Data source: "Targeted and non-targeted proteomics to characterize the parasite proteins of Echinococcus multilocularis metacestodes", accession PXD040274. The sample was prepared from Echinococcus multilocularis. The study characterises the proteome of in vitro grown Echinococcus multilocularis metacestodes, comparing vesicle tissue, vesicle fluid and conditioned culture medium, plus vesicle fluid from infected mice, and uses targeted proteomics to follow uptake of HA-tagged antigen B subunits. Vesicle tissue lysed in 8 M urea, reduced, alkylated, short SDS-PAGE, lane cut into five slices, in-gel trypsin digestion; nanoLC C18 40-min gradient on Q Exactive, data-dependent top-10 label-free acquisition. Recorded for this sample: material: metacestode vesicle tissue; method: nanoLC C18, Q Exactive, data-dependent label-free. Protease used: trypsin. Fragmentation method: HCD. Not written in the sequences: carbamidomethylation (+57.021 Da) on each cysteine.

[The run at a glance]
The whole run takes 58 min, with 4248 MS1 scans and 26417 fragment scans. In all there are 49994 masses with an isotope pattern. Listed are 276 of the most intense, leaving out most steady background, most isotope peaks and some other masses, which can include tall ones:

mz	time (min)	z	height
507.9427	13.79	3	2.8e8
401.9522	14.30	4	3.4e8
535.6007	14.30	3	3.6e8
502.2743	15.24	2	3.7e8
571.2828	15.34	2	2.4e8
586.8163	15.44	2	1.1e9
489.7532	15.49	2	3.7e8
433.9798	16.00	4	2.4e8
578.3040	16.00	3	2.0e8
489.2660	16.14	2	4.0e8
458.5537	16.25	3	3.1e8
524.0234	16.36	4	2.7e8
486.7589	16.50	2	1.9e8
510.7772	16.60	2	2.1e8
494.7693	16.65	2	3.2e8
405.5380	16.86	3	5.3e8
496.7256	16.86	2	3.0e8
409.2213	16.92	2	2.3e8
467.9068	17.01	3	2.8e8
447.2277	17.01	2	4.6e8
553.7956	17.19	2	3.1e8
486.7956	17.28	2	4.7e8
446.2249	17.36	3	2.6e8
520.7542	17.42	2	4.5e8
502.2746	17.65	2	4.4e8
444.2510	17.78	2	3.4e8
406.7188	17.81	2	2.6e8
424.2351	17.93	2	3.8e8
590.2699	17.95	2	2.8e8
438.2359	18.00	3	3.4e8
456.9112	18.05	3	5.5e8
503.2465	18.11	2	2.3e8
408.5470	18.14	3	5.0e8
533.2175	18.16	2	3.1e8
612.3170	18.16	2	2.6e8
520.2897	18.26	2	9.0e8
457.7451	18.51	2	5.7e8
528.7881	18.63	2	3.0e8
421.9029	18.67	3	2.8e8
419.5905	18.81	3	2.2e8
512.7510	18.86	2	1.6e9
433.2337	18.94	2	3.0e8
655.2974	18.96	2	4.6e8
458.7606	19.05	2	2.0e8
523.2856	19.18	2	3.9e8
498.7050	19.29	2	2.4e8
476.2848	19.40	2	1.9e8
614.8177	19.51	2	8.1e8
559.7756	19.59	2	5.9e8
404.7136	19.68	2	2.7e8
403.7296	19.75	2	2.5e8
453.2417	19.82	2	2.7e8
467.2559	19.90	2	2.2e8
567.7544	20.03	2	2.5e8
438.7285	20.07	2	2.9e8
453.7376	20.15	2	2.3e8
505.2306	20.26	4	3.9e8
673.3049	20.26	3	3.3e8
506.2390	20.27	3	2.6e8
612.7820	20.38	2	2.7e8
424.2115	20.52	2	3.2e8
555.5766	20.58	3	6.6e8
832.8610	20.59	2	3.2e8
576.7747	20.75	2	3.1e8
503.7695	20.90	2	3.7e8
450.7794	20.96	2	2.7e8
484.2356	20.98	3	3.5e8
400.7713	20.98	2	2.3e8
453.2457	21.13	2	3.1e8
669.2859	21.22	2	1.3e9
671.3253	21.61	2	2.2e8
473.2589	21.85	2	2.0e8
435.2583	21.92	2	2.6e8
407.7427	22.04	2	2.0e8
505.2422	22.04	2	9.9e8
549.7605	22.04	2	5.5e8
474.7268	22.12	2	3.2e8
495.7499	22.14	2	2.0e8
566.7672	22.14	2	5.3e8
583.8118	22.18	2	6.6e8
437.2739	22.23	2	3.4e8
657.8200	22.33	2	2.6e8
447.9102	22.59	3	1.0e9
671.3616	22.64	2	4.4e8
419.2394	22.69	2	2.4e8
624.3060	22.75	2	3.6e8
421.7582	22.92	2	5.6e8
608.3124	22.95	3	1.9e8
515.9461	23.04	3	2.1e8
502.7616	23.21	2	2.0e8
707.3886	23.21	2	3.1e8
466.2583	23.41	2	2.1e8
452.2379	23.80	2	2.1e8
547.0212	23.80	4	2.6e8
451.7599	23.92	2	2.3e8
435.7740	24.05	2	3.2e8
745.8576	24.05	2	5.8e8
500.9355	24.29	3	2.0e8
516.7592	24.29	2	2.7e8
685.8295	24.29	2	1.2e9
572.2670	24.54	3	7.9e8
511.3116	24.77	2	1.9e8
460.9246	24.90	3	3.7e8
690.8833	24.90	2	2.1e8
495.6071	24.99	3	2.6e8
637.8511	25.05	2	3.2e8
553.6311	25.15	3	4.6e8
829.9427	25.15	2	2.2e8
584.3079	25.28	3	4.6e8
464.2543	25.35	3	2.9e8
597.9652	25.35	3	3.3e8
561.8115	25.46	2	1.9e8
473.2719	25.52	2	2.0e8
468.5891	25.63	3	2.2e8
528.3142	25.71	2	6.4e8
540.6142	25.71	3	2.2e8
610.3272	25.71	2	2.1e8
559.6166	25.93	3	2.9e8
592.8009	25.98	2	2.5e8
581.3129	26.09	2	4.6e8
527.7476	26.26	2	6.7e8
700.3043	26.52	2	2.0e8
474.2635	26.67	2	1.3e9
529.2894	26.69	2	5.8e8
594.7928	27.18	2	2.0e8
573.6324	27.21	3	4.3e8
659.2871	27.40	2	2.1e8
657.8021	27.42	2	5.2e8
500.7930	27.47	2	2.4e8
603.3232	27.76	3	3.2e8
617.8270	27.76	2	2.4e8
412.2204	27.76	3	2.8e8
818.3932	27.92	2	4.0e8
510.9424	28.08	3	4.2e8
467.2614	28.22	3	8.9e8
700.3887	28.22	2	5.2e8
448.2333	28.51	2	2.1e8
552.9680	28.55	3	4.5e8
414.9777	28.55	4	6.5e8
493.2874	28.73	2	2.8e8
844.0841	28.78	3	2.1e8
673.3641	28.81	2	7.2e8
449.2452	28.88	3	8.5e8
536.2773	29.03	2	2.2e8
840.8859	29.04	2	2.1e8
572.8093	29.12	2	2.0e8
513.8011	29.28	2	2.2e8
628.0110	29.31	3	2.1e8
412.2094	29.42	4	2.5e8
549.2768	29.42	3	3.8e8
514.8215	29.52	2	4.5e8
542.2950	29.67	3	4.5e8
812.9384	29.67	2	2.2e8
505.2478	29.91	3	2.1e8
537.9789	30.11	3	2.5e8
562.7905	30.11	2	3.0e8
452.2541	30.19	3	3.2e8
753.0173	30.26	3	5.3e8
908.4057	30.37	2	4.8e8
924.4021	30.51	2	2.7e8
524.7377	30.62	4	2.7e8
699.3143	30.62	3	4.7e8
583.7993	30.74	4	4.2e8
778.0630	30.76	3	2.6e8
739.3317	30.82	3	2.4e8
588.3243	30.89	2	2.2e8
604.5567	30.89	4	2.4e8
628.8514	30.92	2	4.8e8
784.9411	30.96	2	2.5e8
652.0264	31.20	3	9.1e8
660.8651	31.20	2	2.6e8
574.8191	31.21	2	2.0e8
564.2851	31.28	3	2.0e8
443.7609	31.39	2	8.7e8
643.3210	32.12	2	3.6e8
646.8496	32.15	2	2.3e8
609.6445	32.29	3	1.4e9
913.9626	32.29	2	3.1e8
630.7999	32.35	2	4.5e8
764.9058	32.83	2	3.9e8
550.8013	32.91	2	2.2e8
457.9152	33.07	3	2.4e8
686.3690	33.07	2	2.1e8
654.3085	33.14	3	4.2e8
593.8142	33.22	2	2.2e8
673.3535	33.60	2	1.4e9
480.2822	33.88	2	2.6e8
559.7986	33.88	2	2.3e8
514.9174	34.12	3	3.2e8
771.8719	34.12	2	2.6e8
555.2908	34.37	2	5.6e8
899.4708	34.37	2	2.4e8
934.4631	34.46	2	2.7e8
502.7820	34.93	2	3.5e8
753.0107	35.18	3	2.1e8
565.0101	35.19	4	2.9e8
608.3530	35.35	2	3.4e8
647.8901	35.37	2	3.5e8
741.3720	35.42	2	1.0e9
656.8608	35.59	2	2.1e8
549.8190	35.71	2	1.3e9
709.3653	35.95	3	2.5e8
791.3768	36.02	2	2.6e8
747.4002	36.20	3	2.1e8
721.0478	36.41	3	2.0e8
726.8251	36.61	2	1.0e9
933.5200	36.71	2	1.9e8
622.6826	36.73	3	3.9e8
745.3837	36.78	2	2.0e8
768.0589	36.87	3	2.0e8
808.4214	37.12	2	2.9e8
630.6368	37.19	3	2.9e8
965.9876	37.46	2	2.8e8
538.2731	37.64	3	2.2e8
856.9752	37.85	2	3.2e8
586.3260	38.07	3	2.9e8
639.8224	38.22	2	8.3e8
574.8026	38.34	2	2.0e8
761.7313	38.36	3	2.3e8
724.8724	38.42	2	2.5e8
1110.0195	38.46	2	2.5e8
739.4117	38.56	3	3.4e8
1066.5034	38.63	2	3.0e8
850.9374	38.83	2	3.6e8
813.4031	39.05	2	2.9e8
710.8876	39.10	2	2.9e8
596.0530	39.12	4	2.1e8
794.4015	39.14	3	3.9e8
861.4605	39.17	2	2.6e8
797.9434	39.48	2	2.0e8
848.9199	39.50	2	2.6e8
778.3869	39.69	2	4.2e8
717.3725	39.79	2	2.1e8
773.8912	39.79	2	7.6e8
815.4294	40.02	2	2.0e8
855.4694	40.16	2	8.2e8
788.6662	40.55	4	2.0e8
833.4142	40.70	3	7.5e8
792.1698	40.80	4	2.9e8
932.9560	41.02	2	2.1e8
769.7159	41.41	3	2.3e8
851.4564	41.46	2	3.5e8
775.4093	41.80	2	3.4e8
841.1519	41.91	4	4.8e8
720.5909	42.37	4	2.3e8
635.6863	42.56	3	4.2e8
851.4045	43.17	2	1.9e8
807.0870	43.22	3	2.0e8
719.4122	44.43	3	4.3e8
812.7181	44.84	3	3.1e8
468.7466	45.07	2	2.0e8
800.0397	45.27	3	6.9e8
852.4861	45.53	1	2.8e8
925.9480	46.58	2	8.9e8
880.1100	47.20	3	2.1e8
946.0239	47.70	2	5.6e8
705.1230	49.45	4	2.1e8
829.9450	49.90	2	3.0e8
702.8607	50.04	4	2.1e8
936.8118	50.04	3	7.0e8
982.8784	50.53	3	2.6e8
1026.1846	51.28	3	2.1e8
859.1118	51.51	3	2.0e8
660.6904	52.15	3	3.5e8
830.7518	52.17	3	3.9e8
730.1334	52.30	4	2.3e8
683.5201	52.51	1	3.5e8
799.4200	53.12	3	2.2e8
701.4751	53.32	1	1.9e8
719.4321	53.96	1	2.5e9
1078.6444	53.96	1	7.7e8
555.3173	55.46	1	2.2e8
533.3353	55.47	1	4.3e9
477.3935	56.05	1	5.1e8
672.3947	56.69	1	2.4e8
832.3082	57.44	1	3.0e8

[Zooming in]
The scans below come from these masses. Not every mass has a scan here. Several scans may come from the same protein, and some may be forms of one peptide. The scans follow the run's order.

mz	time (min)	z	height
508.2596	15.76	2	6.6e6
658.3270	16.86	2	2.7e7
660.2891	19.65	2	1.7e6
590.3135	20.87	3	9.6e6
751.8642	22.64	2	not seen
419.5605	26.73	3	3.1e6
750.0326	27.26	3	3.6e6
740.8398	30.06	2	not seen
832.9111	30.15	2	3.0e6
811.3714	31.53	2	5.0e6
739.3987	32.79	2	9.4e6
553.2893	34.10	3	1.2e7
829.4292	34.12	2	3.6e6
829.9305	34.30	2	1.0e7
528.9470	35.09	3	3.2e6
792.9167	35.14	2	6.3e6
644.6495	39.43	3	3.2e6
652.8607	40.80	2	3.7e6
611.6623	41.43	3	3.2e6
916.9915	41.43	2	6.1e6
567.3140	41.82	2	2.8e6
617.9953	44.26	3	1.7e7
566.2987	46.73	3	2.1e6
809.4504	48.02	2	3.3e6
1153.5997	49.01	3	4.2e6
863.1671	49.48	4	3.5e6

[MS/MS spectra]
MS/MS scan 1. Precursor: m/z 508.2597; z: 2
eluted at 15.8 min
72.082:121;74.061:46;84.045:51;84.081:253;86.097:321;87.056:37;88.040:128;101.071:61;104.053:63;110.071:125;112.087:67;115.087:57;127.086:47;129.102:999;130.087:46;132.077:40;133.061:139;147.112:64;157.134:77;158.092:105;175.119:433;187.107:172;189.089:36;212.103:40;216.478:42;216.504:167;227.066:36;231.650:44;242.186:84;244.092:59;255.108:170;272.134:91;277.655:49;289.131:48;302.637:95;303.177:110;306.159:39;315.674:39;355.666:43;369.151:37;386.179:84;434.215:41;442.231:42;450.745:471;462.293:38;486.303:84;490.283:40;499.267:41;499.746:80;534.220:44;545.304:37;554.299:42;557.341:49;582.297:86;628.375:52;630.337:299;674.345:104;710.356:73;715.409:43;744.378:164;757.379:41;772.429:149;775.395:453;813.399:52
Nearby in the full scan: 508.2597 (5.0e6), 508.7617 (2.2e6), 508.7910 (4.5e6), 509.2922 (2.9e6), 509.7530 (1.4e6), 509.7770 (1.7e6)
Sequence: DRNPVQMR
Match probability: 99%
Protein: histidine--tRNA ligase (EmuJ_001008100, A0A068YCT0)
Peaks accounted for: imm. V at 72.082, imm. Q-NH3 at 84.045, imm. N at 87.056, a1 at 88.040, imm. Q at 101.071, imm. M at 104.053, imm. R-NH3 at 112.087, y1-NH3 at 158.092, y1 at 175.119, b2-NH3 at 255.108, b2 at 272.134, y2-NH3 at 289.131, y2 at 306.159, y5 2+ at 315.674, b3-NH3 at 369.151, b3 at 386.179, y3 at 434.215, y7-NH3 2+ at 442.231, y7 2+ at 450.745, prec-NH3 2+ at 499.746, a5 at 554.299, b5 at 582.297, y5 at 630.337, b6 at 710.356, y6 at 744.378

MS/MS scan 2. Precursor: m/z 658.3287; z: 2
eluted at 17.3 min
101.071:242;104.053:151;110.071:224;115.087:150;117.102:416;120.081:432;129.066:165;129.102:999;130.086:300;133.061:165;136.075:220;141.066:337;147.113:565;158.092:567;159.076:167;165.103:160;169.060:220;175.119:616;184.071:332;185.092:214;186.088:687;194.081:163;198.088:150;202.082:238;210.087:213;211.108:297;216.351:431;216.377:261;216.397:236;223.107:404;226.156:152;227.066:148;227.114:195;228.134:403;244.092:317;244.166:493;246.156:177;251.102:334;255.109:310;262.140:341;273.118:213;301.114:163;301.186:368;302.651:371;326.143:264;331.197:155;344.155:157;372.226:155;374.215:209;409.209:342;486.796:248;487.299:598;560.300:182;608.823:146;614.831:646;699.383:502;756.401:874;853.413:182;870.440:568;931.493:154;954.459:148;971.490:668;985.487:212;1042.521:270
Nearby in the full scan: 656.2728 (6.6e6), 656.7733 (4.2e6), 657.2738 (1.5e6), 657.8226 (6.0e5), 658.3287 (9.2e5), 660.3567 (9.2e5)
Sequence: GGSAATNGPDIQAR at M+1
Match probability: 90%
Protein: Transcription factor E2F4 (EmuJ_000535700, A0A068Y043)
Peaks accounted for: imm. Q at 101.071, y1-NH3 at 158.092, y1 at 175.119, b3-H2O at 184.071, b3 at 202.082, y2 at 246.156, b4-H2O at 255.109, b4 at 273.118, b5-H2O at 326.143, b5 at 344.155, y3 at 374.215, y4 at 487.299, y6 at 699.383, y7 at 756.401, y8-NH3 at 853.413, y8 at 870.440, y9-NH3 at 954.459, y9 at 971.490, y10 at 1042.521

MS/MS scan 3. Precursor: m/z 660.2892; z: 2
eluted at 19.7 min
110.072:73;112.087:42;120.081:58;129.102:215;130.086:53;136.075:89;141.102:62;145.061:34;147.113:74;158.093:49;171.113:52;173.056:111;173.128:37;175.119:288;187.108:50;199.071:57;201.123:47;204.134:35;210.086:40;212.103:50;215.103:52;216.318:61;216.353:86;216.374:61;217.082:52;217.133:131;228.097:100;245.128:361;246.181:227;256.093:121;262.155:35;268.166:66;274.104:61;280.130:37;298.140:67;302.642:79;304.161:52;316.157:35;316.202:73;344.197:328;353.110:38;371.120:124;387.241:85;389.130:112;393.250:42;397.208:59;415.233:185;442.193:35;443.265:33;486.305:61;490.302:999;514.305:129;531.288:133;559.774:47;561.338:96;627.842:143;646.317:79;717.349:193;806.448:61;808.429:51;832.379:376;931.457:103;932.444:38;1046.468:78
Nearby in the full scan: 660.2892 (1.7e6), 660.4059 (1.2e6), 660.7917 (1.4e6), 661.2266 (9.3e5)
Sequence: DGTDVDADNIER
Match probability: 99%
Protein: Caspase 3 apoptosis cysteine peptidase (EmuJ_000462900, A0A068Y2Q6)
Peaks accounted for: imm. R-NH3 at 112.087, a2 at 145.061, y1-NH3 at 158.093, b2 at 173.056, y1 at 175.119, b3-H2O at 256.093, b3 at 274.104, y2 at 304.161, b4-H2O at 371.120, b4 at 389.130, y4 at 531.288, y5 at 646.317, y6 at 717.349, y7 at 832.379, y9 at 1046.468

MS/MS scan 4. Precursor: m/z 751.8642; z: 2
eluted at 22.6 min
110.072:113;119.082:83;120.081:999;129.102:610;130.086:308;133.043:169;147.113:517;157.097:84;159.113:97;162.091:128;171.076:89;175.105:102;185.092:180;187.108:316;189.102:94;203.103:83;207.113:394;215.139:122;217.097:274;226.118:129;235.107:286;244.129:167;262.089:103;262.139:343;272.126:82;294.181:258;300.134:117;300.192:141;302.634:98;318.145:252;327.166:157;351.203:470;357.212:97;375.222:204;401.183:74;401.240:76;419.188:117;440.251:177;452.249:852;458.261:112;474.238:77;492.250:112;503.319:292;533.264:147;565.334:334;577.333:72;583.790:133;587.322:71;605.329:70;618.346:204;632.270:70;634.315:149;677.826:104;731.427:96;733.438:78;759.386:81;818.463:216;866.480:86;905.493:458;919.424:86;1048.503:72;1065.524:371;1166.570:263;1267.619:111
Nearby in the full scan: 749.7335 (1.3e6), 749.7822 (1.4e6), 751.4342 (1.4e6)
Sequence: FSTTCSSIDKLDK at M+1
Match probability: 99%
Protein: histidine--tRNA ligase (EmuJ_001008100, A0A068YCT0)
Peaks accounted for: imm. F at 120.081, y1-H2O at 129.102, y1-NH3 at 130.086, imm. C(cam) at 133.043, y1 at 147.113, internal TT-H2O at 185.092, internal TT at 203.103, a2 at 207.113, b2-H2O at 217.097, b2 at 235.107, y2-H2O at 244.129, y2 at 262.139, b3-H2O at 318.145, y3-H2O at 357.212, y3 at 375.222, b4-H2O at 419.188, y4 at 503.319, y9 2+ at 533.264, y10 2+ at 583.790, y5 at 618.346, y11 2+ at 634.315, y12 2+ at 677.826, y6 at 731.427, y7 at 818.463, y8 at 905.493, y9-NH3 at 1048.503, y9 at 1065.524, y10 at 1166.570, y11 at 1267.619

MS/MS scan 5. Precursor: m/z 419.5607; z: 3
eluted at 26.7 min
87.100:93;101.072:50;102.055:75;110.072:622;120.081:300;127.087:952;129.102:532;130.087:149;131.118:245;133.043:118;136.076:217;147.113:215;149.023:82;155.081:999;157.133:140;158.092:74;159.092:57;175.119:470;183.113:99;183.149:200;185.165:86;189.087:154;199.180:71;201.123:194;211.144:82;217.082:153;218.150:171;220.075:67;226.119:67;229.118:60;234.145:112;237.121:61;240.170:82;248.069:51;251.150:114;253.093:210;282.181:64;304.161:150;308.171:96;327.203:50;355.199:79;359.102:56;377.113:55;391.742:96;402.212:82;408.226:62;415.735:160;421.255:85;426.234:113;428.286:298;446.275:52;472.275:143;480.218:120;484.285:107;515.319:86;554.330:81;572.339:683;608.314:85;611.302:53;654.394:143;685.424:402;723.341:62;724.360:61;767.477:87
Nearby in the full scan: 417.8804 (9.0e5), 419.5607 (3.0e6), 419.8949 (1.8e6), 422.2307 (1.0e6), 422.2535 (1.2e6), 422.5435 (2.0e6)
Sequence: LCSELGIHLSK
Match probability: 85%
Protein: 116 kDa U5 small nuclear ribonucleoprotein component (EmuJ_000694450, A0A068YB17)
Peaks accounted for: imm. E at 102.055, imm. H at 110.072, y1-H2O at 129.102, y1-NH3 at 130.087, imm. C(cam) at 133.043, y1 at 147.113, y2 at 234.145, y4 at 484.285, y6 at 654.394, y7 at 767.477

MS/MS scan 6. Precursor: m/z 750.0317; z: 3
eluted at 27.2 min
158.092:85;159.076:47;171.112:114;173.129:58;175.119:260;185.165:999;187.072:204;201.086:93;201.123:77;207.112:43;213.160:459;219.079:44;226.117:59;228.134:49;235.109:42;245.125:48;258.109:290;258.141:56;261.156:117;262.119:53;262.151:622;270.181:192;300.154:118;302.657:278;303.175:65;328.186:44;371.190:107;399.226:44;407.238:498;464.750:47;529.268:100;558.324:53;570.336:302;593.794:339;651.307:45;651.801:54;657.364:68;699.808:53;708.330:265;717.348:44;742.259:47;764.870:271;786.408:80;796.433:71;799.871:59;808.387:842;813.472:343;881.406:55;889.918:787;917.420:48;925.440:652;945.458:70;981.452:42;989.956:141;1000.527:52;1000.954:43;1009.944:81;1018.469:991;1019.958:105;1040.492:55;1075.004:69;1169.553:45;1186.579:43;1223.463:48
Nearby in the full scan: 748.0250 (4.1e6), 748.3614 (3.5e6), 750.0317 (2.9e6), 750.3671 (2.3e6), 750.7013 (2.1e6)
Sequence: VLGEAYSLNDEEDSRPAVAGR
Match probability: 99%
Protein: 116 kDa U5 small nuclear ribonucleoprotein component (EmuJ_000694450, A0A068YB17)
Peaks accounted for: y1-NH3 at 158.092, internal GE-CO at 159.076, internal LG at 171.112, internal SL-CO at 173.129, y1 at 175.119, a2 at 185.165, internal GE at 187.072, internal EA at 201.086, internal SL at 201.123, internal AY-CO at 207.112, b2 at 213.160, internal LN at 228.134, internal AY at 235.109, internal GEA at 258.109, b3 at 270.181, internal LGE at 300.154, y3 at 303.175, internal LGEA at 371.190, b4 at 399.226, y8 2+ at 407.238, y9 2+ at 464.750, y10 2+ at 529.268, y6 at 570.336, y11 2+ at 593.794, y12 2+ at 651.307, y13 2+ at 708.330, y14 2+ at 764.870, y15-NH3 2+ at 799.871, y15 2+ at 808.387, y8 at 813.472, y16-NH3 2+ at 881.406, y16 2+ at 889.918, y17 2+ at 925.440, y18-NH3 2+ at 981.452, y18 2+ at 989.956, y19 2+ at 1018.469, y20 2+ at 1075.004, y11-NH3 at 1169.553, y11 at 1186.579

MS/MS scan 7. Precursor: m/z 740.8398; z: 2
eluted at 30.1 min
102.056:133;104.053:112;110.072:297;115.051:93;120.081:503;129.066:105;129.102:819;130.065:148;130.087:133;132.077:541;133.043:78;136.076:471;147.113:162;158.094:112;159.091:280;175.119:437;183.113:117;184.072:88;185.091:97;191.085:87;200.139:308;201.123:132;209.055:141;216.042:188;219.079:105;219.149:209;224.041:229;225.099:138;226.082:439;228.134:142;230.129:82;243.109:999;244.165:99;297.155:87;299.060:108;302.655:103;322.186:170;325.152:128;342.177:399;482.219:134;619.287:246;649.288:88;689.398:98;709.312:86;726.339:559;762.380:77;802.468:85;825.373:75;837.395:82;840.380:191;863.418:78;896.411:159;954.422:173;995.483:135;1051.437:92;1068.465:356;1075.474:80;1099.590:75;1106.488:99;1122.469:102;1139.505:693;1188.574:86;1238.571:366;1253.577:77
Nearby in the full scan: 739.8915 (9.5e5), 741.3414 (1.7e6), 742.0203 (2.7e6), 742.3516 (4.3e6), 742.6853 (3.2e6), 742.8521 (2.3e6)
Sequence: NQVANNNPFCFR
Match probability: 99%
Protein: Cleavage and polyadenylation specificity factor (EmuJ_001021200, A0A068YDA3)
Peaks accounted for: imm. F at 120.081, imm. C(cam) at 133.043, y1-NH3 at 158.094, y1 at 175.119, internal QV-CO at 200.139, b2-H2O at 225.099, b2-NH3 at 226.082, internal QV at 228.134, b2 at 243.109, y2 at 322.186, b3-NH3 at 325.152, b3 at 342.177, y3 at 482.219, y5-NH3 at 709.312, y5 at 726.339, y6 at 840.380, y7 at 954.422, y8-NH3 at 1051.437, y8 at 1068.465, y9-NH3 at 1122.469, y9 at 1139.505, y10 at 1238.571

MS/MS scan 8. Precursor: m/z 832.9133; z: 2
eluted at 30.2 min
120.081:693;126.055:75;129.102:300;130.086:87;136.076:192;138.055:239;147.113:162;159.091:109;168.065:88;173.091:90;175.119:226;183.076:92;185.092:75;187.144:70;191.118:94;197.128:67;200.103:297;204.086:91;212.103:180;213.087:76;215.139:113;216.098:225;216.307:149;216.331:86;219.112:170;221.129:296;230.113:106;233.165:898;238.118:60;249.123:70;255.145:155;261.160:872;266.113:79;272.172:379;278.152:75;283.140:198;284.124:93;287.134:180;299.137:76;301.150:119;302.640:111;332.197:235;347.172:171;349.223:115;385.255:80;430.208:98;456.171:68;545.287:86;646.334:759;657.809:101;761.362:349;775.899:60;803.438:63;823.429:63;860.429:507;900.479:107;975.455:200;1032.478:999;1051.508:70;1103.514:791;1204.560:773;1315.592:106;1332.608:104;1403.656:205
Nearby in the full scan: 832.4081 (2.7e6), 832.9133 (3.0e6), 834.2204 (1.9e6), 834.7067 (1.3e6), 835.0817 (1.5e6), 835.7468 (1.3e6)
Sequence: IFAQTAGDVDTCLPR at M+1
Match probability: 99%
Protein: 116 kDa U5 small nuclear ribonucleoprotein component (EmuJ_000694450, A0A068YB17)
Peaks accounted for: imm. F at 120.081, internal TA at 173.091, y1 at 175.119, internal FA-CO at 191.118, internal AQ at 200.103, internal QT-H2O at 212.103, internal FA at 219.112, internal QT at 230.113, a2 at 233.165, y2-NH3 at 255.145, b2 at 261.160, y2 at 272.172, internal AQT-H2O at 283.140, internal AQT at 301.150, b3 at 332.197, internal FAQ at 347.172, y3 at 385.255, y4 at 545.287, y5 at 646.334, y12-H2O 2+ at 657.809, y6 at 761.362, y7 at 860.429, y8 at 975.455, y9 at 1032.478, y10 at 1103.514, y11 at 1204.560, y12-NH3 at 1315.592, y13 at 1403.656

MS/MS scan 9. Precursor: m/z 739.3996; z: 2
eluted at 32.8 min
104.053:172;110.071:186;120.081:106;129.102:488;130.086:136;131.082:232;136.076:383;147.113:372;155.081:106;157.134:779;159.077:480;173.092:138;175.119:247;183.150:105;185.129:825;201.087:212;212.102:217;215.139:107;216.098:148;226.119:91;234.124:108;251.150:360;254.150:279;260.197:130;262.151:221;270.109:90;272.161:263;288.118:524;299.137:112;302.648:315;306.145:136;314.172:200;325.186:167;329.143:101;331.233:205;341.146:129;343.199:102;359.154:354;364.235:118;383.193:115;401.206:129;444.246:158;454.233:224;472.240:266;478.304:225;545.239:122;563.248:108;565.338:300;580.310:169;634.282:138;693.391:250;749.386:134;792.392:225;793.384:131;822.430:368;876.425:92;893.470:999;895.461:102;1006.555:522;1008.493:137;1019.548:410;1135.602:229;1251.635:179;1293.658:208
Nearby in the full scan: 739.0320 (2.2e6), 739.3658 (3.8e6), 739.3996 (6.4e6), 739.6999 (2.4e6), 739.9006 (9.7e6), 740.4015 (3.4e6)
Sequence: IASAEIAEQSFALK
Match probability: 99%
Protein: histidine--tRNA ligase (EmuJ_001008100, A0A068YCT0)
Peaks accounted for: imm. F at 120.081, y1-H2O at 129.102, y1-NH3 at 130.086, internal AS-CO at 131.082, y1 at 147.113, a2 at 157.134, internal AS at 159.077, internal AE-CO at 173.092, b2 at 185.129, internal AE at 201.087, internal QS at 216.098, b3-H2O at 254.150, y2 at 260.197, internal SAE-H2O at 270.109, b3 at 272.161, internal SAE at 288.118, internal SFA at 306.145, internal AEI at 314.172, b4-H2O at 325.186, internal AEQ at 329.143, y3 at 331.233, b4 at 343.199, internal ASAE at 359.154, internal SAEI at 401.206, a5 at 444.246, b5-H2O at 454.233, b5 at 472.240, y4 at 478.304, y5 at 565.338, y6 at 693.391, y7 at 822.430, y8 at 893.470, b9-H2O at 895.461, y9 at 1006.555, y10 at 1135.602, y12 at 1293.658

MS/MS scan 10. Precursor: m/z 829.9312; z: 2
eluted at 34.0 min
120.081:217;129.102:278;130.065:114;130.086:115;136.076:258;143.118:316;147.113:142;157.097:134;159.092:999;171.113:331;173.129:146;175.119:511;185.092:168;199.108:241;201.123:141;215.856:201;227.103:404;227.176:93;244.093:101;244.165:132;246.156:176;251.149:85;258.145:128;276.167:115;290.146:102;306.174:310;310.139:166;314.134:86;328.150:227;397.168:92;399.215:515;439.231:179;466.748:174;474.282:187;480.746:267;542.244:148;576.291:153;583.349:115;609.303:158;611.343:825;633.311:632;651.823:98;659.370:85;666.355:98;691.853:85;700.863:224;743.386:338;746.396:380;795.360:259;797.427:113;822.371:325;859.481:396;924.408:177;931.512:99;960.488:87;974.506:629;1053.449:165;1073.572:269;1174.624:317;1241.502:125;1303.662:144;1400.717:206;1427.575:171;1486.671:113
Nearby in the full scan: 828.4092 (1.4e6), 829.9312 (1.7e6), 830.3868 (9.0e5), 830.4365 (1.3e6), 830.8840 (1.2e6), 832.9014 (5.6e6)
Sequence: GLSPETVDLIGHYTR at M+1
Match probability: 99%
Protein: histidine--tRNA ligase (EmuJ_001008100, A0A068YCT0)
Peaks accounted for: imm. Y at 136.076, a2 at 143.118, b2 at 171.113, y1 at 175.119, b3 at 258.145, y2 at 276.167, internal PET-H2O at 310.139, internal SPE at 314.134, internal PET at 328.150, y3 at 439.231, internal PETVD at 542.244, y4 at 576.291, y5 at 633.311, b13 2+ at 691.853, y12 2+ at 700.863, y6 at 746.396, y7 at 859.481, y8 at 974.506, y9 at 1073.572, y10 at 1174.624, y11 at 1303.662, y12 at 1400.717

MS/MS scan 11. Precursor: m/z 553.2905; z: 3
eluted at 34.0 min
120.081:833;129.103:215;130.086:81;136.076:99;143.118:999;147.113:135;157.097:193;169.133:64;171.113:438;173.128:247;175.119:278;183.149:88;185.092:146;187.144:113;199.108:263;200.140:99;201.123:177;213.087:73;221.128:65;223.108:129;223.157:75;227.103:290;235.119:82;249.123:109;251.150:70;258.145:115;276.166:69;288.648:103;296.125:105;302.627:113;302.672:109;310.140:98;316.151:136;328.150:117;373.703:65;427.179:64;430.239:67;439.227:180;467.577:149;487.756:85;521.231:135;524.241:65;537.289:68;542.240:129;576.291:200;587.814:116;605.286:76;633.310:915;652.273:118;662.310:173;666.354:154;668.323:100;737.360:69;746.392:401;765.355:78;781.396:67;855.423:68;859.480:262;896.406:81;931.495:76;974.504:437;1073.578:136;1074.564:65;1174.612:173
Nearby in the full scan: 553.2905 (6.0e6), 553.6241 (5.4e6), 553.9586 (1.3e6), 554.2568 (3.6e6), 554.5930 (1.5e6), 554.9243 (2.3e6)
Sequence: GLSPETVDLIGHYTR
Match probability: 99%
Protein: histidine--tRNA ligase (EmuJ_001008100, A0A068YCT0)
Peaks accounted for: imm. Y at 136.076, a2 at 143.118, internal SP-CO at 157.097, b2 at 171.113, internal LS-CO at 173.128, y1 at 175.119, internal SP at 185.092, internal PE-CO at 199.108, internal LS at 201.123, internal PE at 227.103, b3 at 258.145, y2 at 276.166, y4 2+ at 288.648, internal PET-H2O at 310.140, internal TVD at 316.151, internal PET at 328.150, y6 2+ at 373.703, y7 2+ at 430.239, y3 at 439.227, y12 3+ at 467.577, y8 2+ at 487.756, y9 2+ at 537.289, y4 at 576.291, y10 2+ at 587.814, y5 at 633.310, b7-H2O at 666.354, y6 at 746.392, y7 at 859.480, y8 at 974.504, y9 at 1073.578, y10 at 1174.612

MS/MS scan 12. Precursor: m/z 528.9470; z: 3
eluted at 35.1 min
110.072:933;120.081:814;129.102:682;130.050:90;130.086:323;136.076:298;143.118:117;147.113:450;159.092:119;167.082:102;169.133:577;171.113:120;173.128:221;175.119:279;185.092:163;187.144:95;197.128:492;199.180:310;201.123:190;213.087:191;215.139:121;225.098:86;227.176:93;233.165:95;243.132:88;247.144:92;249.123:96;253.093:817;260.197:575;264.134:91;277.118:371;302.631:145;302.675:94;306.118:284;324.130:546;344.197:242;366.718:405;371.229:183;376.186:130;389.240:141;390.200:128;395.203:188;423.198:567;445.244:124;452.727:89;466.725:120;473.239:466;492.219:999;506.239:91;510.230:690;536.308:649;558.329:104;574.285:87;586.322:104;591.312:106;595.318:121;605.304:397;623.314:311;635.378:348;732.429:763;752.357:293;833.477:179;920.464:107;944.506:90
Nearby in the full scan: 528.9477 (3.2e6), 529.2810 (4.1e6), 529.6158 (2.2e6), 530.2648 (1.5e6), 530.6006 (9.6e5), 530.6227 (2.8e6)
Sequence: HDAVSIETPVFELK
Match probability: 99%
Protein: histidine--tRNA ligase (EmuJ_001008100, A0A068YCT0)
Peaks accounted for: imm. H at 110.072, imm. F at 120.081, y1-H2O at 129.102, y1-NH3 at 130.086, internal AV-CO at 143.118, y1 at 147.113, internal PV-CO at 169.133, internal AV at 171.113, internal SI-CO at 173.128, internal PV at 197.128, internal SI at 201.123, internal IE-CO at 215.139, a2 at 225.098, internal IE at 243.132, internal VF at 247.144, internal FE-CO at 249.123, b2 at 253.093, y2 at 260.197, internal FE at 277.118, b3-H2O at 306.118, b3 at 324.130, internal PVF at 344.197, y6 2+ at 366.718, y3-H2O at 371.229, internal VFE at 376.186, y3 at 389.240, internal FEL at 390.200, a4 at 395.203, b4 at 423.198, internal TPVF at 445.244, b9-H2O 2+ at 466.725, internal PVFE at 473.239, b5-H2O at 492.219, b5 at 510.230, y4 at 536.308, internal PVFEL at 586.322, a6 at 595.318, b6-H2O at 605.304, b6 at 623.314, y5 at 635.378, y6 at 732.429, b7 at 752.357, y7 at 833.477, y8-H2O at 944.506

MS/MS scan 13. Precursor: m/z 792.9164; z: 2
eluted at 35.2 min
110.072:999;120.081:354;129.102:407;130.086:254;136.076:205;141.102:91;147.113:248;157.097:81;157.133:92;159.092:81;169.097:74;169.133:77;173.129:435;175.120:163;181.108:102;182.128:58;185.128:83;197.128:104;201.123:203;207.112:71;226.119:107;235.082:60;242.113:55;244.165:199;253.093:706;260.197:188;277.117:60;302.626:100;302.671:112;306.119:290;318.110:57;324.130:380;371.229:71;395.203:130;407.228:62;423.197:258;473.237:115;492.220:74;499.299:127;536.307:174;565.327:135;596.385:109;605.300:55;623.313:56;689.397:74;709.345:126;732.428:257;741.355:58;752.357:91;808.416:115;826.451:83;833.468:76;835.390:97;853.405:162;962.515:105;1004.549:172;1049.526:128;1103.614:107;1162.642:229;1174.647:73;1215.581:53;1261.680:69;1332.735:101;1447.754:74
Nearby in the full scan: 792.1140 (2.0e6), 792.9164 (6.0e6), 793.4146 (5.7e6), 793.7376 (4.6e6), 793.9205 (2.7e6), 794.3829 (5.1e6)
Same neutral mass as scan 12, at another charge and at about the same time. Shared peaks include that scan's b4, b6, b7, y1, y2, y4, y6 and y7.
Sequence: HDAVSIETPVFELK
Match probability: 99%
Protein: histidine--tRNA ligase (EmuJ_001008100, A0A068YCT0)
Peaks accounted for: imm. H at 110.072, imm. F at 120.081, y1-H2O at 129.102, y1-NH3 at 130.086, y1 at 147.113, internal PV-CO at 169.133, internal SI-CO at 173.129, internal PV at 197.128, internal SI at 201.123, b2-H2O at 235.082, b2 at 253.093, y2 at 260.197, internal FE at 277.117, b3-H2O at 306.119, b3 at 324.130, y3-H2O at 371.229, a4 at 395.203, b4 at 423.197, internal PVFE at 473.237, b5-H2O at 492.220, y4 at 536.307, b6-H2O at 605.300, b6 at 623.313, y6 at 732.428, b7 at 752.357, y7 at 833.468, b8-H2O at 835.390, b8 at 853.405, y8 at 962.515, b10 at 1049.526, y10 at 1162.642, y12 at 1332.735, y13 at 1447.754

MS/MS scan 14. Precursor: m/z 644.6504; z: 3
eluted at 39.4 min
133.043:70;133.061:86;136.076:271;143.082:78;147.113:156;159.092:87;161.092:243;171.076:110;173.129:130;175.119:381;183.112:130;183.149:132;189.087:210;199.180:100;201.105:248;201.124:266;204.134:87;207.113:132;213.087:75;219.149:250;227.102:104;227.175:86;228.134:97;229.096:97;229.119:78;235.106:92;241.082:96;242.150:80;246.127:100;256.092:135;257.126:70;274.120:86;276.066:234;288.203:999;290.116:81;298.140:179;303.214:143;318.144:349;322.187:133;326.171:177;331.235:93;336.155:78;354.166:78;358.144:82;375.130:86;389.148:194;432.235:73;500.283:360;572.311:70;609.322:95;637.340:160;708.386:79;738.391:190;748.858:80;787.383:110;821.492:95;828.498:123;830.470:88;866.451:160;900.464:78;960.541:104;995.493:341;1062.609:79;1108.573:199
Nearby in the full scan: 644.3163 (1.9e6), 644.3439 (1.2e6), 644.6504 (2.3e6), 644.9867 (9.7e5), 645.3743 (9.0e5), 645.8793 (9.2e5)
Sequence: TSFVDCLIEQTHPDIR at M+1
Match probability: 99%
Protein: 116 kDa U5 small nuclear ribonucleoprotein component (EmuJ_000694450, A0A068YB17)
Peaks accounted for: imm. C(cam) at 133.043, a2 at 161.092, b2-H2O at 171.076, y1 at 175.119, b2 at 189.087, y2 at 288.203, b3-H2O at 318.144, internal PDI at 326.171, b3 at 336.155, internal DCL at 389.148, y4 at 500.283, y5 at 637.340, y6 at 738.391, y12 2+ at 748.858, y7 at 866.451, y8 at 995.493, y9 at 1108.573

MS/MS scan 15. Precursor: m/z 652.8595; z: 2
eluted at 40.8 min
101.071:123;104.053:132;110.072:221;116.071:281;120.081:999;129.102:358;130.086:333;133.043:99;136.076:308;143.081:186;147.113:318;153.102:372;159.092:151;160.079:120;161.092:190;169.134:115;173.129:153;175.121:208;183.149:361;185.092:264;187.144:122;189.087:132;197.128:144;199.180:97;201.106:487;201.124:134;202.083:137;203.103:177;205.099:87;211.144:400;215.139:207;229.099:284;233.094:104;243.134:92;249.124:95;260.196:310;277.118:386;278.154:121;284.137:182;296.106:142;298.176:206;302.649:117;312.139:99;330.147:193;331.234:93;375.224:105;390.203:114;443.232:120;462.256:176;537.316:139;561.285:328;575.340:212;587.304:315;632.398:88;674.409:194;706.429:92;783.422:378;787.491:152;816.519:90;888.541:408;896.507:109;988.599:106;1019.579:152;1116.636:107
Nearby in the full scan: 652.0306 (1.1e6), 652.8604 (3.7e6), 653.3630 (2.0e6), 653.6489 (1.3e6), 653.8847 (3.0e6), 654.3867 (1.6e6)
Sequence: STPMTLVLSDLK
Match probability: 99%
Protein: 116 kDa U5 small nuclear ribonucleoprotein component (EmuJ_000694450, A0A068YB17)
Peaks accounted for: imm. M at 104.053, y1-H2O at 129.102, y1-NH3 at 130.086, y1 at 147.113, a2 at 161.092, b2 at 189.087, y2 at 260.196, internal TPM-H2O at 312.139, internal TPM at 330.147, y3 at 375.224, internal PMTL at 443.232, y4 at 462.256, y5 at 575.340, y6 at 674.409, y7 at 787.491, y8 at 888.541, y9 at 1019.579, y10 at 1116.636

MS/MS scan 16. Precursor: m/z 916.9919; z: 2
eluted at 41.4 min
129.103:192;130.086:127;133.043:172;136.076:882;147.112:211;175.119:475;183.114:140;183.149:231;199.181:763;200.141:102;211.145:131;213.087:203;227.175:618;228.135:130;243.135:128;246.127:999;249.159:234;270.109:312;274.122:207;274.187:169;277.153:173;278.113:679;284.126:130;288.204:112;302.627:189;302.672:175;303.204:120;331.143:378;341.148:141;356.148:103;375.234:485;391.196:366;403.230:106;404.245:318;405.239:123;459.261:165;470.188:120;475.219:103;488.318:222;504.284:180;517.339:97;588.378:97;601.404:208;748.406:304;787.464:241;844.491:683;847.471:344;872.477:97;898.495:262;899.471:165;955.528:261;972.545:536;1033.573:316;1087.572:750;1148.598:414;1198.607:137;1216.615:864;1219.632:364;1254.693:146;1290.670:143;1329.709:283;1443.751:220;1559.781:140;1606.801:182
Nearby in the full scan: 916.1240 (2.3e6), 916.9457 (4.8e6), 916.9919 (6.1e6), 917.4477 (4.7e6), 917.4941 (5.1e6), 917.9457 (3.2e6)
Sequence: LIYNLEDQGGELLSLR
Match probability: 99%
Protein: histidine--tRNA ligase (EmuJ_001008100, A0A068YCT0)
Peaks accounted for: imm. Y at 136.076, y1 at 175.119, a2 at 199.181, internal NL-CO at 200.141, b2 at 227.175, internal NL at 228.135, internal LE at 243.135, internal IY-CO at 249.159, internal IY at 277.153, internal YN at 278.113, y2 at 288.204, y3 at 375.234, internal IYN at 391.196, y4 at 488.318, b4 at 504.284, y5 at 601.404, y7 at 787.464, y8 at 844.491, y9-NH3 at 955.528, y9 at 972.545, y10 at 1087.572, y11-H2O at 1198.607, y11 at 1216.615, y12 at 1329.709, y13 at 1443.751, y14 at 1606.801

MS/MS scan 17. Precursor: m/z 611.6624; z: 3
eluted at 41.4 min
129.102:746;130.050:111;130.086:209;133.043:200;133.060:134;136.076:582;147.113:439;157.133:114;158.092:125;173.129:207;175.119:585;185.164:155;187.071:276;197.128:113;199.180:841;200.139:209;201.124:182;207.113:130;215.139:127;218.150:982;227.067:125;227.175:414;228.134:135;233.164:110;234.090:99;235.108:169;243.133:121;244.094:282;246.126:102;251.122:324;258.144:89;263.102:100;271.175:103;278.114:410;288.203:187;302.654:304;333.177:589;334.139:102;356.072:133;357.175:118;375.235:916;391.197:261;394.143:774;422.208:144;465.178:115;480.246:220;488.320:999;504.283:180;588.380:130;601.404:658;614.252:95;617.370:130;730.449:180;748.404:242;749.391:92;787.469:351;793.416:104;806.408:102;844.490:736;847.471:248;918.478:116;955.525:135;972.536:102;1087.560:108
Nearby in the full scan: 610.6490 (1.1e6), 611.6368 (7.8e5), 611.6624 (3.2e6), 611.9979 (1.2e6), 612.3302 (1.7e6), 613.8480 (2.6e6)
Same neutral mass as scan 16, in a different charge state and at about the same time. Shared peaks include that scan's b4, y1, y2, y3, y4, y5, y7 and y8.
Sequence: LIYNLEDQGGELLSLR
Match probability: 99%
Protein: histidine--tRNA ligase (EmuJ_001008100, A0A068YCT0)
Peaks accounted for: imm. Y at 136.076, y1-NH3 at 158.092, internal LS-CO at 173.129, y1 at 175.119, internal GE at 187.071, a2 at 199.180, internal NL-CO at 200.139, internal LS at 201.124, internal LE-CO at 215.139, b2 at 227.175, internal NL at 228.134, internal LE at 243.133, internal DQ at 244.094, y2-NH3 at 271.175, internal YN at 278.114, y2 at 288.203, internal NLE at 357.175, y3 at 375.235, internal IYN at 391.197, y4 at 488.320, b4 at 504.283, y5 at 601.404, b5 at 617.370, y6 at 730.449, y7 at 787.469, y8 at 844.490, y9-NH3 at 955.525

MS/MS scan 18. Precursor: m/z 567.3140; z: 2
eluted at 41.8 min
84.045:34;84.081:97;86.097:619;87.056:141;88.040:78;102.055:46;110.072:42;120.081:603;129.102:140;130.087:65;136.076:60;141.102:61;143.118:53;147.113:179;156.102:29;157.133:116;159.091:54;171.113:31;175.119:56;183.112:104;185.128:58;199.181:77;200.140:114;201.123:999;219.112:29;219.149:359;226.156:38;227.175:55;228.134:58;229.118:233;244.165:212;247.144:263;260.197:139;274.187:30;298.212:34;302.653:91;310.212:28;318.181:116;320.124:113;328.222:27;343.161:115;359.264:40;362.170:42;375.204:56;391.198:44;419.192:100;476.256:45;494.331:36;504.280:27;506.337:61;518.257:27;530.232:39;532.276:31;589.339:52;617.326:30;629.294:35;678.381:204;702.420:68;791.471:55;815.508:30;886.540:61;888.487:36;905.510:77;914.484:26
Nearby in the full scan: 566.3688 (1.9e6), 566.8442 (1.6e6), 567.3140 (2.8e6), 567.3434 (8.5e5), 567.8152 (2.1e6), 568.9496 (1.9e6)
Sequence: DLNLGDFVIK
Match probability: 99%
Protein: histidine--tRNA ligase (EmuJ_001008100, A0A068YCT0)
Peaks accounted for: imm. K-NH3 at 84.081, imm. L/I at 86.097, imm. N at 87.056, a1 at 88.040, imm. F at 120.081, y1-H2O at 129.102, y1-NH3 at 130.087, internal LG-CO at 143.118, y1 at 147.113, internal LG at 171.113, internal LN-CO at 200.140, a2 at 201.123, internal FV-CO at 219.149, internal LN at 228.134, b2 at 229.118, internal FV at 247.144, y2 at 260.197, internal GDF at 320.124, b3 at 343.161, y3 at 359.264, internal DFV at 362.170, internal GDFV at 419.192, y4 at 506.337, y6 at 678.381, y7 at 791.471, y8-NH3 at 888.487, y8 at 905.510

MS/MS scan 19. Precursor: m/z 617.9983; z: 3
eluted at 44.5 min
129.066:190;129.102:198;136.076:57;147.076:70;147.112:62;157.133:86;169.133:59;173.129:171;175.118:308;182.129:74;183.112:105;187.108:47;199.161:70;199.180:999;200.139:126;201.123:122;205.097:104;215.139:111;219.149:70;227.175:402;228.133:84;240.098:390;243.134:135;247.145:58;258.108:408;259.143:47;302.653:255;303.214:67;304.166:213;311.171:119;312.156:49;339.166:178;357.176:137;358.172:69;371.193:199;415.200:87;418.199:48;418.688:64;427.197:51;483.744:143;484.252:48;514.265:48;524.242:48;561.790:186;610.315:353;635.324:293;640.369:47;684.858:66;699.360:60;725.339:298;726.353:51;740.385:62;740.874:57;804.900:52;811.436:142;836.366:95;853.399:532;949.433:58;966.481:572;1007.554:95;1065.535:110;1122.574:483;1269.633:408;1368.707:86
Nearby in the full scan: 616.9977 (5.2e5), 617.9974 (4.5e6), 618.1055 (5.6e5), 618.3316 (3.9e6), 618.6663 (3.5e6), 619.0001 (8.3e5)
Sequence: ILEQVFGVIQDCFKR
Match probability: 99%
Protein: histidine--tRNA ligase (EmuJ_001008100, A0A068YCT0)
Peaks accounted for: y1 at 175.118, a2 at 199.180, internal QV-CO at 200.139, internal FG at 205.097, internal LE-CO at 215.139, internal VF-CO at 219.149, b2 at 227.175, internal QV at 228.133, internal EQ-H2O at 240.098, internal LE at 243.134, internal VF at 247.145, internal EQ at 258.108, y2 at 303.214, internal VFG at 304.166, internal EQV-H2O at 339.166, internal EQV at 357.176, internal LEQ at 371.193, y6-H2O 2+ at 418.199, y6-NH3 2+ at 418.688, y7 2+ at 483.744, y9 2+ at 561.790, y4 at 610.315, y10 2+ at 635.324, y11 2+ at 684.858, y5 at 725.339, y13-NH3 2+ at 804.900, y6-NH3 at 836.366, y6 at 853.399, y7 at 966.481, y9 at 1122.574, y10 at 1269.633, y11 at 1368.707

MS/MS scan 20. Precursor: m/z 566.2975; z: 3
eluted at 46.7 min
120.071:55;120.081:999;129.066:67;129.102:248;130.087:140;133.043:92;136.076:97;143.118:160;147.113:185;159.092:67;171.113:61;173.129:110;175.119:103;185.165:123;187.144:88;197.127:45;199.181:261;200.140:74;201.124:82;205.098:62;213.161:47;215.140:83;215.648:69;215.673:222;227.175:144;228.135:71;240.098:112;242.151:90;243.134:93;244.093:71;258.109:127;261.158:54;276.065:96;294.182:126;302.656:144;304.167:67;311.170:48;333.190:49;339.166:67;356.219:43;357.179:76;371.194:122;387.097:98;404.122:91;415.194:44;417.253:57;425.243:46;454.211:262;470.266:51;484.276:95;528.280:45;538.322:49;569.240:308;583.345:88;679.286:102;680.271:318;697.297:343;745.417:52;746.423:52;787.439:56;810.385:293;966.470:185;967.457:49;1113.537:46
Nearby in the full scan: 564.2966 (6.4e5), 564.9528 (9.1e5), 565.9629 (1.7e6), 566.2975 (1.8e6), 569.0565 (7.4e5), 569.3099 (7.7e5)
Sequence: ILEQVFGVIQDCFK at M+1
Match probability: 99%
Protein: histidine--tRNA ligase (EmuJ_001008100, A0A068YCT0)
Peaks accounted for: imm. F at 120.081, y1-H2O at 129.102, y1-NH3 at 130.087, imm. C(cam) at 133.043, y1 at 147.113, internal VI-CO at 185.165, a2 at 199.181, internal QV-CO at 200.140, internal FG at 205.098, internal VI at 213.161, internal LE-CO at 215.140, b2 at 227.175, internal QV at 228.135, internal EQ-H2O at 240.098, internal IQ at 242.151, internal LE at 243.134, internal QD at 244.093, internal EQ at 258.109, internal DC at 276.065, y2 at 294.182, internal VFG at 304.167, internal EQV-H2O at 339.166, b3 at 356.219, internal EQV at 357.179, internal LEQ at 371.194, internal QDC at 404.122, internal FGVI at 417.253, y3 at 454.211, b4 at 484.276, y4 at 569.240, b5 at 583.345, y5-H2O at 679.286, y5-NH3 at 680.271, y5 at 697.297, b7 at 787.439, y6 at 810.385, y8 at 966.470, y9 at 1113.537

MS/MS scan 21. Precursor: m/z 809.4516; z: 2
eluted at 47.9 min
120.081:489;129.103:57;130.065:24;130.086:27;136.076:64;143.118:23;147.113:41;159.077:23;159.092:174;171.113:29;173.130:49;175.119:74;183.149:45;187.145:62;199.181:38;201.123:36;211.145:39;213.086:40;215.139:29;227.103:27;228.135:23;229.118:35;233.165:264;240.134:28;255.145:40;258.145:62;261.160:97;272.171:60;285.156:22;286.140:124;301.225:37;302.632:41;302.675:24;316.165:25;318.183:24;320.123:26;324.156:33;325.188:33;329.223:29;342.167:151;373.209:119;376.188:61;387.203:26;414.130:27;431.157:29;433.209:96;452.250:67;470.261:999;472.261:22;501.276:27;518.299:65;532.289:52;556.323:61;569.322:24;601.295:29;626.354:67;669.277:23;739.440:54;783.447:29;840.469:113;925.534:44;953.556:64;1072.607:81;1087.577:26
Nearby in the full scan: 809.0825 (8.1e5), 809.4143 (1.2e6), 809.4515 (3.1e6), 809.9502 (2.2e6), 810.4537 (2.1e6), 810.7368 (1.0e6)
Sequence: FLDGIFSVIGVPPEK
Match probability: 99%
Protein: histidine--tRNA ligase (EmuJ_001008100, A0A068YCT0)
Peaks accounted for: imm. F at 120.081, y1-H2O at 129.103, y1-NH3 at 130.086, internal GI-CO at 143.118, y1 at 147.113, internal GI at 171.113, internal LD-CO at 201.123, internal PE at 227.103, internal LD at 229.118, a2 at 233.165, y2-H2O at 258.145, b2 at 261.160, internal LDG at 286.140, internal GIF at 318.183, internal PPE at 324.156, y3 at 373.209, b3 at 376.188, b4 at 433.209, y4-H2O at 452.250, y4 at 470.261, y6 at 626.354, y7 at 739.440, y9 at 925.534, y10 at 1072.607

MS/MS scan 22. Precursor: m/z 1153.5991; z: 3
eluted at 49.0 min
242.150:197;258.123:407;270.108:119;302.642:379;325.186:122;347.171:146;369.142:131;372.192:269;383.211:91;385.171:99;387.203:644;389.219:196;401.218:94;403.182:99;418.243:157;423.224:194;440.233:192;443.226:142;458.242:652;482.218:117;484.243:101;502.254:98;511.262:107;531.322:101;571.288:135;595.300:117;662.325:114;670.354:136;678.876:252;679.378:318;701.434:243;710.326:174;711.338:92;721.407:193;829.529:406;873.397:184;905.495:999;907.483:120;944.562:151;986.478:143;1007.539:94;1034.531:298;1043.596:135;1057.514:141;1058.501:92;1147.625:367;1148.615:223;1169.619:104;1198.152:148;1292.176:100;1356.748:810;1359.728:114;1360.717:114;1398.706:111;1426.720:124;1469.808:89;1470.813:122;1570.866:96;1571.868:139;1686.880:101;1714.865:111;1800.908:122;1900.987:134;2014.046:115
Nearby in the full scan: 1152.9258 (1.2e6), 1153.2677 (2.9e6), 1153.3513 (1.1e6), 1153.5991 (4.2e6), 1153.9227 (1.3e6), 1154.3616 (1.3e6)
Sequence: SIWAFGPDSTGPN(deam)ILVDDTLPSEVDKGLLGSVR at M+2
Match probability: 90%
Protein: 116 kDa U5 small nuclear ribonucleoprotein component (EmuJ_000694450, A0A068YB17)
Peaks accounted for: internal GPD at 270.108, b3 at 387.203, y4-NH3 at 401.218, y4 at 418.243, b4-H2O at 440.233, b4 at 458.242, y5 at 531.322, b6 at 662.325, y13-NH3 2+ at 670.354, y13 2+ at 678.876, y13 2+ M+1 at 679.378, y7 at 701.434, y8 at 829.529, y9 at 944.562, y22 2+ at 1169.619, y23 2+ at 1198.152, y25 2+ at 1292.176, y13 at 1356.748, y28 2+ at 1426.720, y14 at 1469.808, y14 M+1 at 1470.813, y15 at 1570.866, y15 M+1 at 1571.868, y17 at 1800.908

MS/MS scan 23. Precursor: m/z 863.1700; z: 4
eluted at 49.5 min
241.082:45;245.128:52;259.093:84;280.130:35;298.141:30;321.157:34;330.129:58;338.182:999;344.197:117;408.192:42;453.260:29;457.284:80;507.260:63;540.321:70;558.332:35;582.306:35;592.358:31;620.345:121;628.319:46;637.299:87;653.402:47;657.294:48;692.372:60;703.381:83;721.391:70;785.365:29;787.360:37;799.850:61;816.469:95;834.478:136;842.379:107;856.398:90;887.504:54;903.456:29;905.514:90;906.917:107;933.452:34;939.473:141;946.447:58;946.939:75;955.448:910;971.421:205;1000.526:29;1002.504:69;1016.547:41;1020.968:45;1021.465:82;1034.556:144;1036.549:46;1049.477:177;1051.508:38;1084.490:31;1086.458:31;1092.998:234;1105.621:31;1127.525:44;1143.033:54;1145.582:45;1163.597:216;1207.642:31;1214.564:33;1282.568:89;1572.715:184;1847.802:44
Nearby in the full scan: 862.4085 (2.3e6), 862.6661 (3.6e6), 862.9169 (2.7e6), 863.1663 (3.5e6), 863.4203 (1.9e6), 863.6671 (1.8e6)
Sequence: no confident match

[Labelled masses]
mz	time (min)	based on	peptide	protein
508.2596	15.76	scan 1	DRNPVQMR	histidine--tRNA ligase (A0A068YCT0)
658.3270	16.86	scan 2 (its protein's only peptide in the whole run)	GGSAATNGPDIQAR at M+1	Transcription factor E2F4 (A0A068Y043) (rests on one peptide)
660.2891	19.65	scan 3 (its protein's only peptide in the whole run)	DGTDVDADNIER	Caspase 3 apoptosis cysteine peptidase (A0A068Y2Q6) (rests on one peptide)
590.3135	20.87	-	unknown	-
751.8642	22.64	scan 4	FSTTCSSIDKLDK at M+1	histidine--tRNA ligase (A0A068YCT0)
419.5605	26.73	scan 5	LCSELGIHLSK	116 kDa U5 small nuclear ribonucleoprotein component (A0A068YB17)
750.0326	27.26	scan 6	VLGEAYSLNDEEDSRPAVAGR	116 kDa U5 small nuclear ribonucleoprotein component (A0A068YB17)
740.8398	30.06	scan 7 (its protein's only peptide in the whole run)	NQVANNNPFCFR	Cleavage and polyadenylation specificity factor (A0A068YDA3) (rests on one peptide)
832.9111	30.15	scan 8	IFAQTAGDVDTCLPR at M+1	116 kDa U5 small nuclear ribonucleoprotein component (A0A068YB17)
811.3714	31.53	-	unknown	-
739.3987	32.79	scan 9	IASAEIAEQSFALK	histidine--tRNA ligase (A0A068YCT0)
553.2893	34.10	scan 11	GLSPETVDLIGHYTR	histidine--tRNA ligase (A0A068YCT0)
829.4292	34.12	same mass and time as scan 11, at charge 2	GLSPETVDLIGHYTR	histidine--tRNA ligase (A0A068YCT0)
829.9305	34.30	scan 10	GLSPETVDLIGHYTR at M+1	histidine--tRNA ligase (A0A068YCT0)
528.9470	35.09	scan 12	HDAVSIETPVFELK	histidine--tRNA ligase (A0A068YCT0)
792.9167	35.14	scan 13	HDAVSIETPVFELK	histidine--tRNA ligase (A0A068YCT0)
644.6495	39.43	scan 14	TSFVDCLIEQTHPDIR at M+1	116 kDa U5 small nuclear ribonucleoprotein component (A0A068YB17)
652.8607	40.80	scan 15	STPMTLVLSDLK	116 kDa U5 small nuclear ribonucleoprotein component (A0A068YB17)
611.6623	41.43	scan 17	LIYNLEDQGGELLSLR	histidine--tRNA ligase (A0A068YCT0)
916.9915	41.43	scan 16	LIYNLEDQGGELLSLR	histidine--tRNA ligase (A0A068YCT0)
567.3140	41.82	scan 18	DLNLGDFVIK	histidine--tRNA ligase (A0A068YCT0)
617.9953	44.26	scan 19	ILEQVFGVIQDCFKR	histidine--tRNA ligase (A0A068YCT0)
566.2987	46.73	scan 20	ILEQVFGVIQDCFK at M+1	histidine--tRNA ligase (A0A068YCT0)
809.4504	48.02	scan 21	FLDGIFSVIGVPPEK	histidine--tRNA ligase (A0A068YCT0)
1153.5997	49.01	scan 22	SIWAFGPDSTGPN(deam)ILVDDTLPSEVDKGLLGSVR at M+2	116 kDa U5 small nuclear ribonucleoprotein component (A0A068YB17)
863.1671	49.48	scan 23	unknown	-

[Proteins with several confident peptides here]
- Scans 1, 4, 9, 10, 11, 12, 13, 16, 17, 18, 19, 20 and 21: 10 peptides of histidine--tRNA ligase (EmuJ_001008100, A0A068YCT0). These scans cover residues 41-54, 61-97, 110-125, 198-207, 213-240 and 254-268 of its 552 residues.
- Scans 5, 6, 8, 14, 15 and 22: 6 peptides of 116 kDa U5 small nuclear ribonucleoprotein component (EmuJ_000694450, A0A068YB17). These scans cover residues 143-158, 183-194, 387-412, 517-537 and 739-771 of its 980 residues.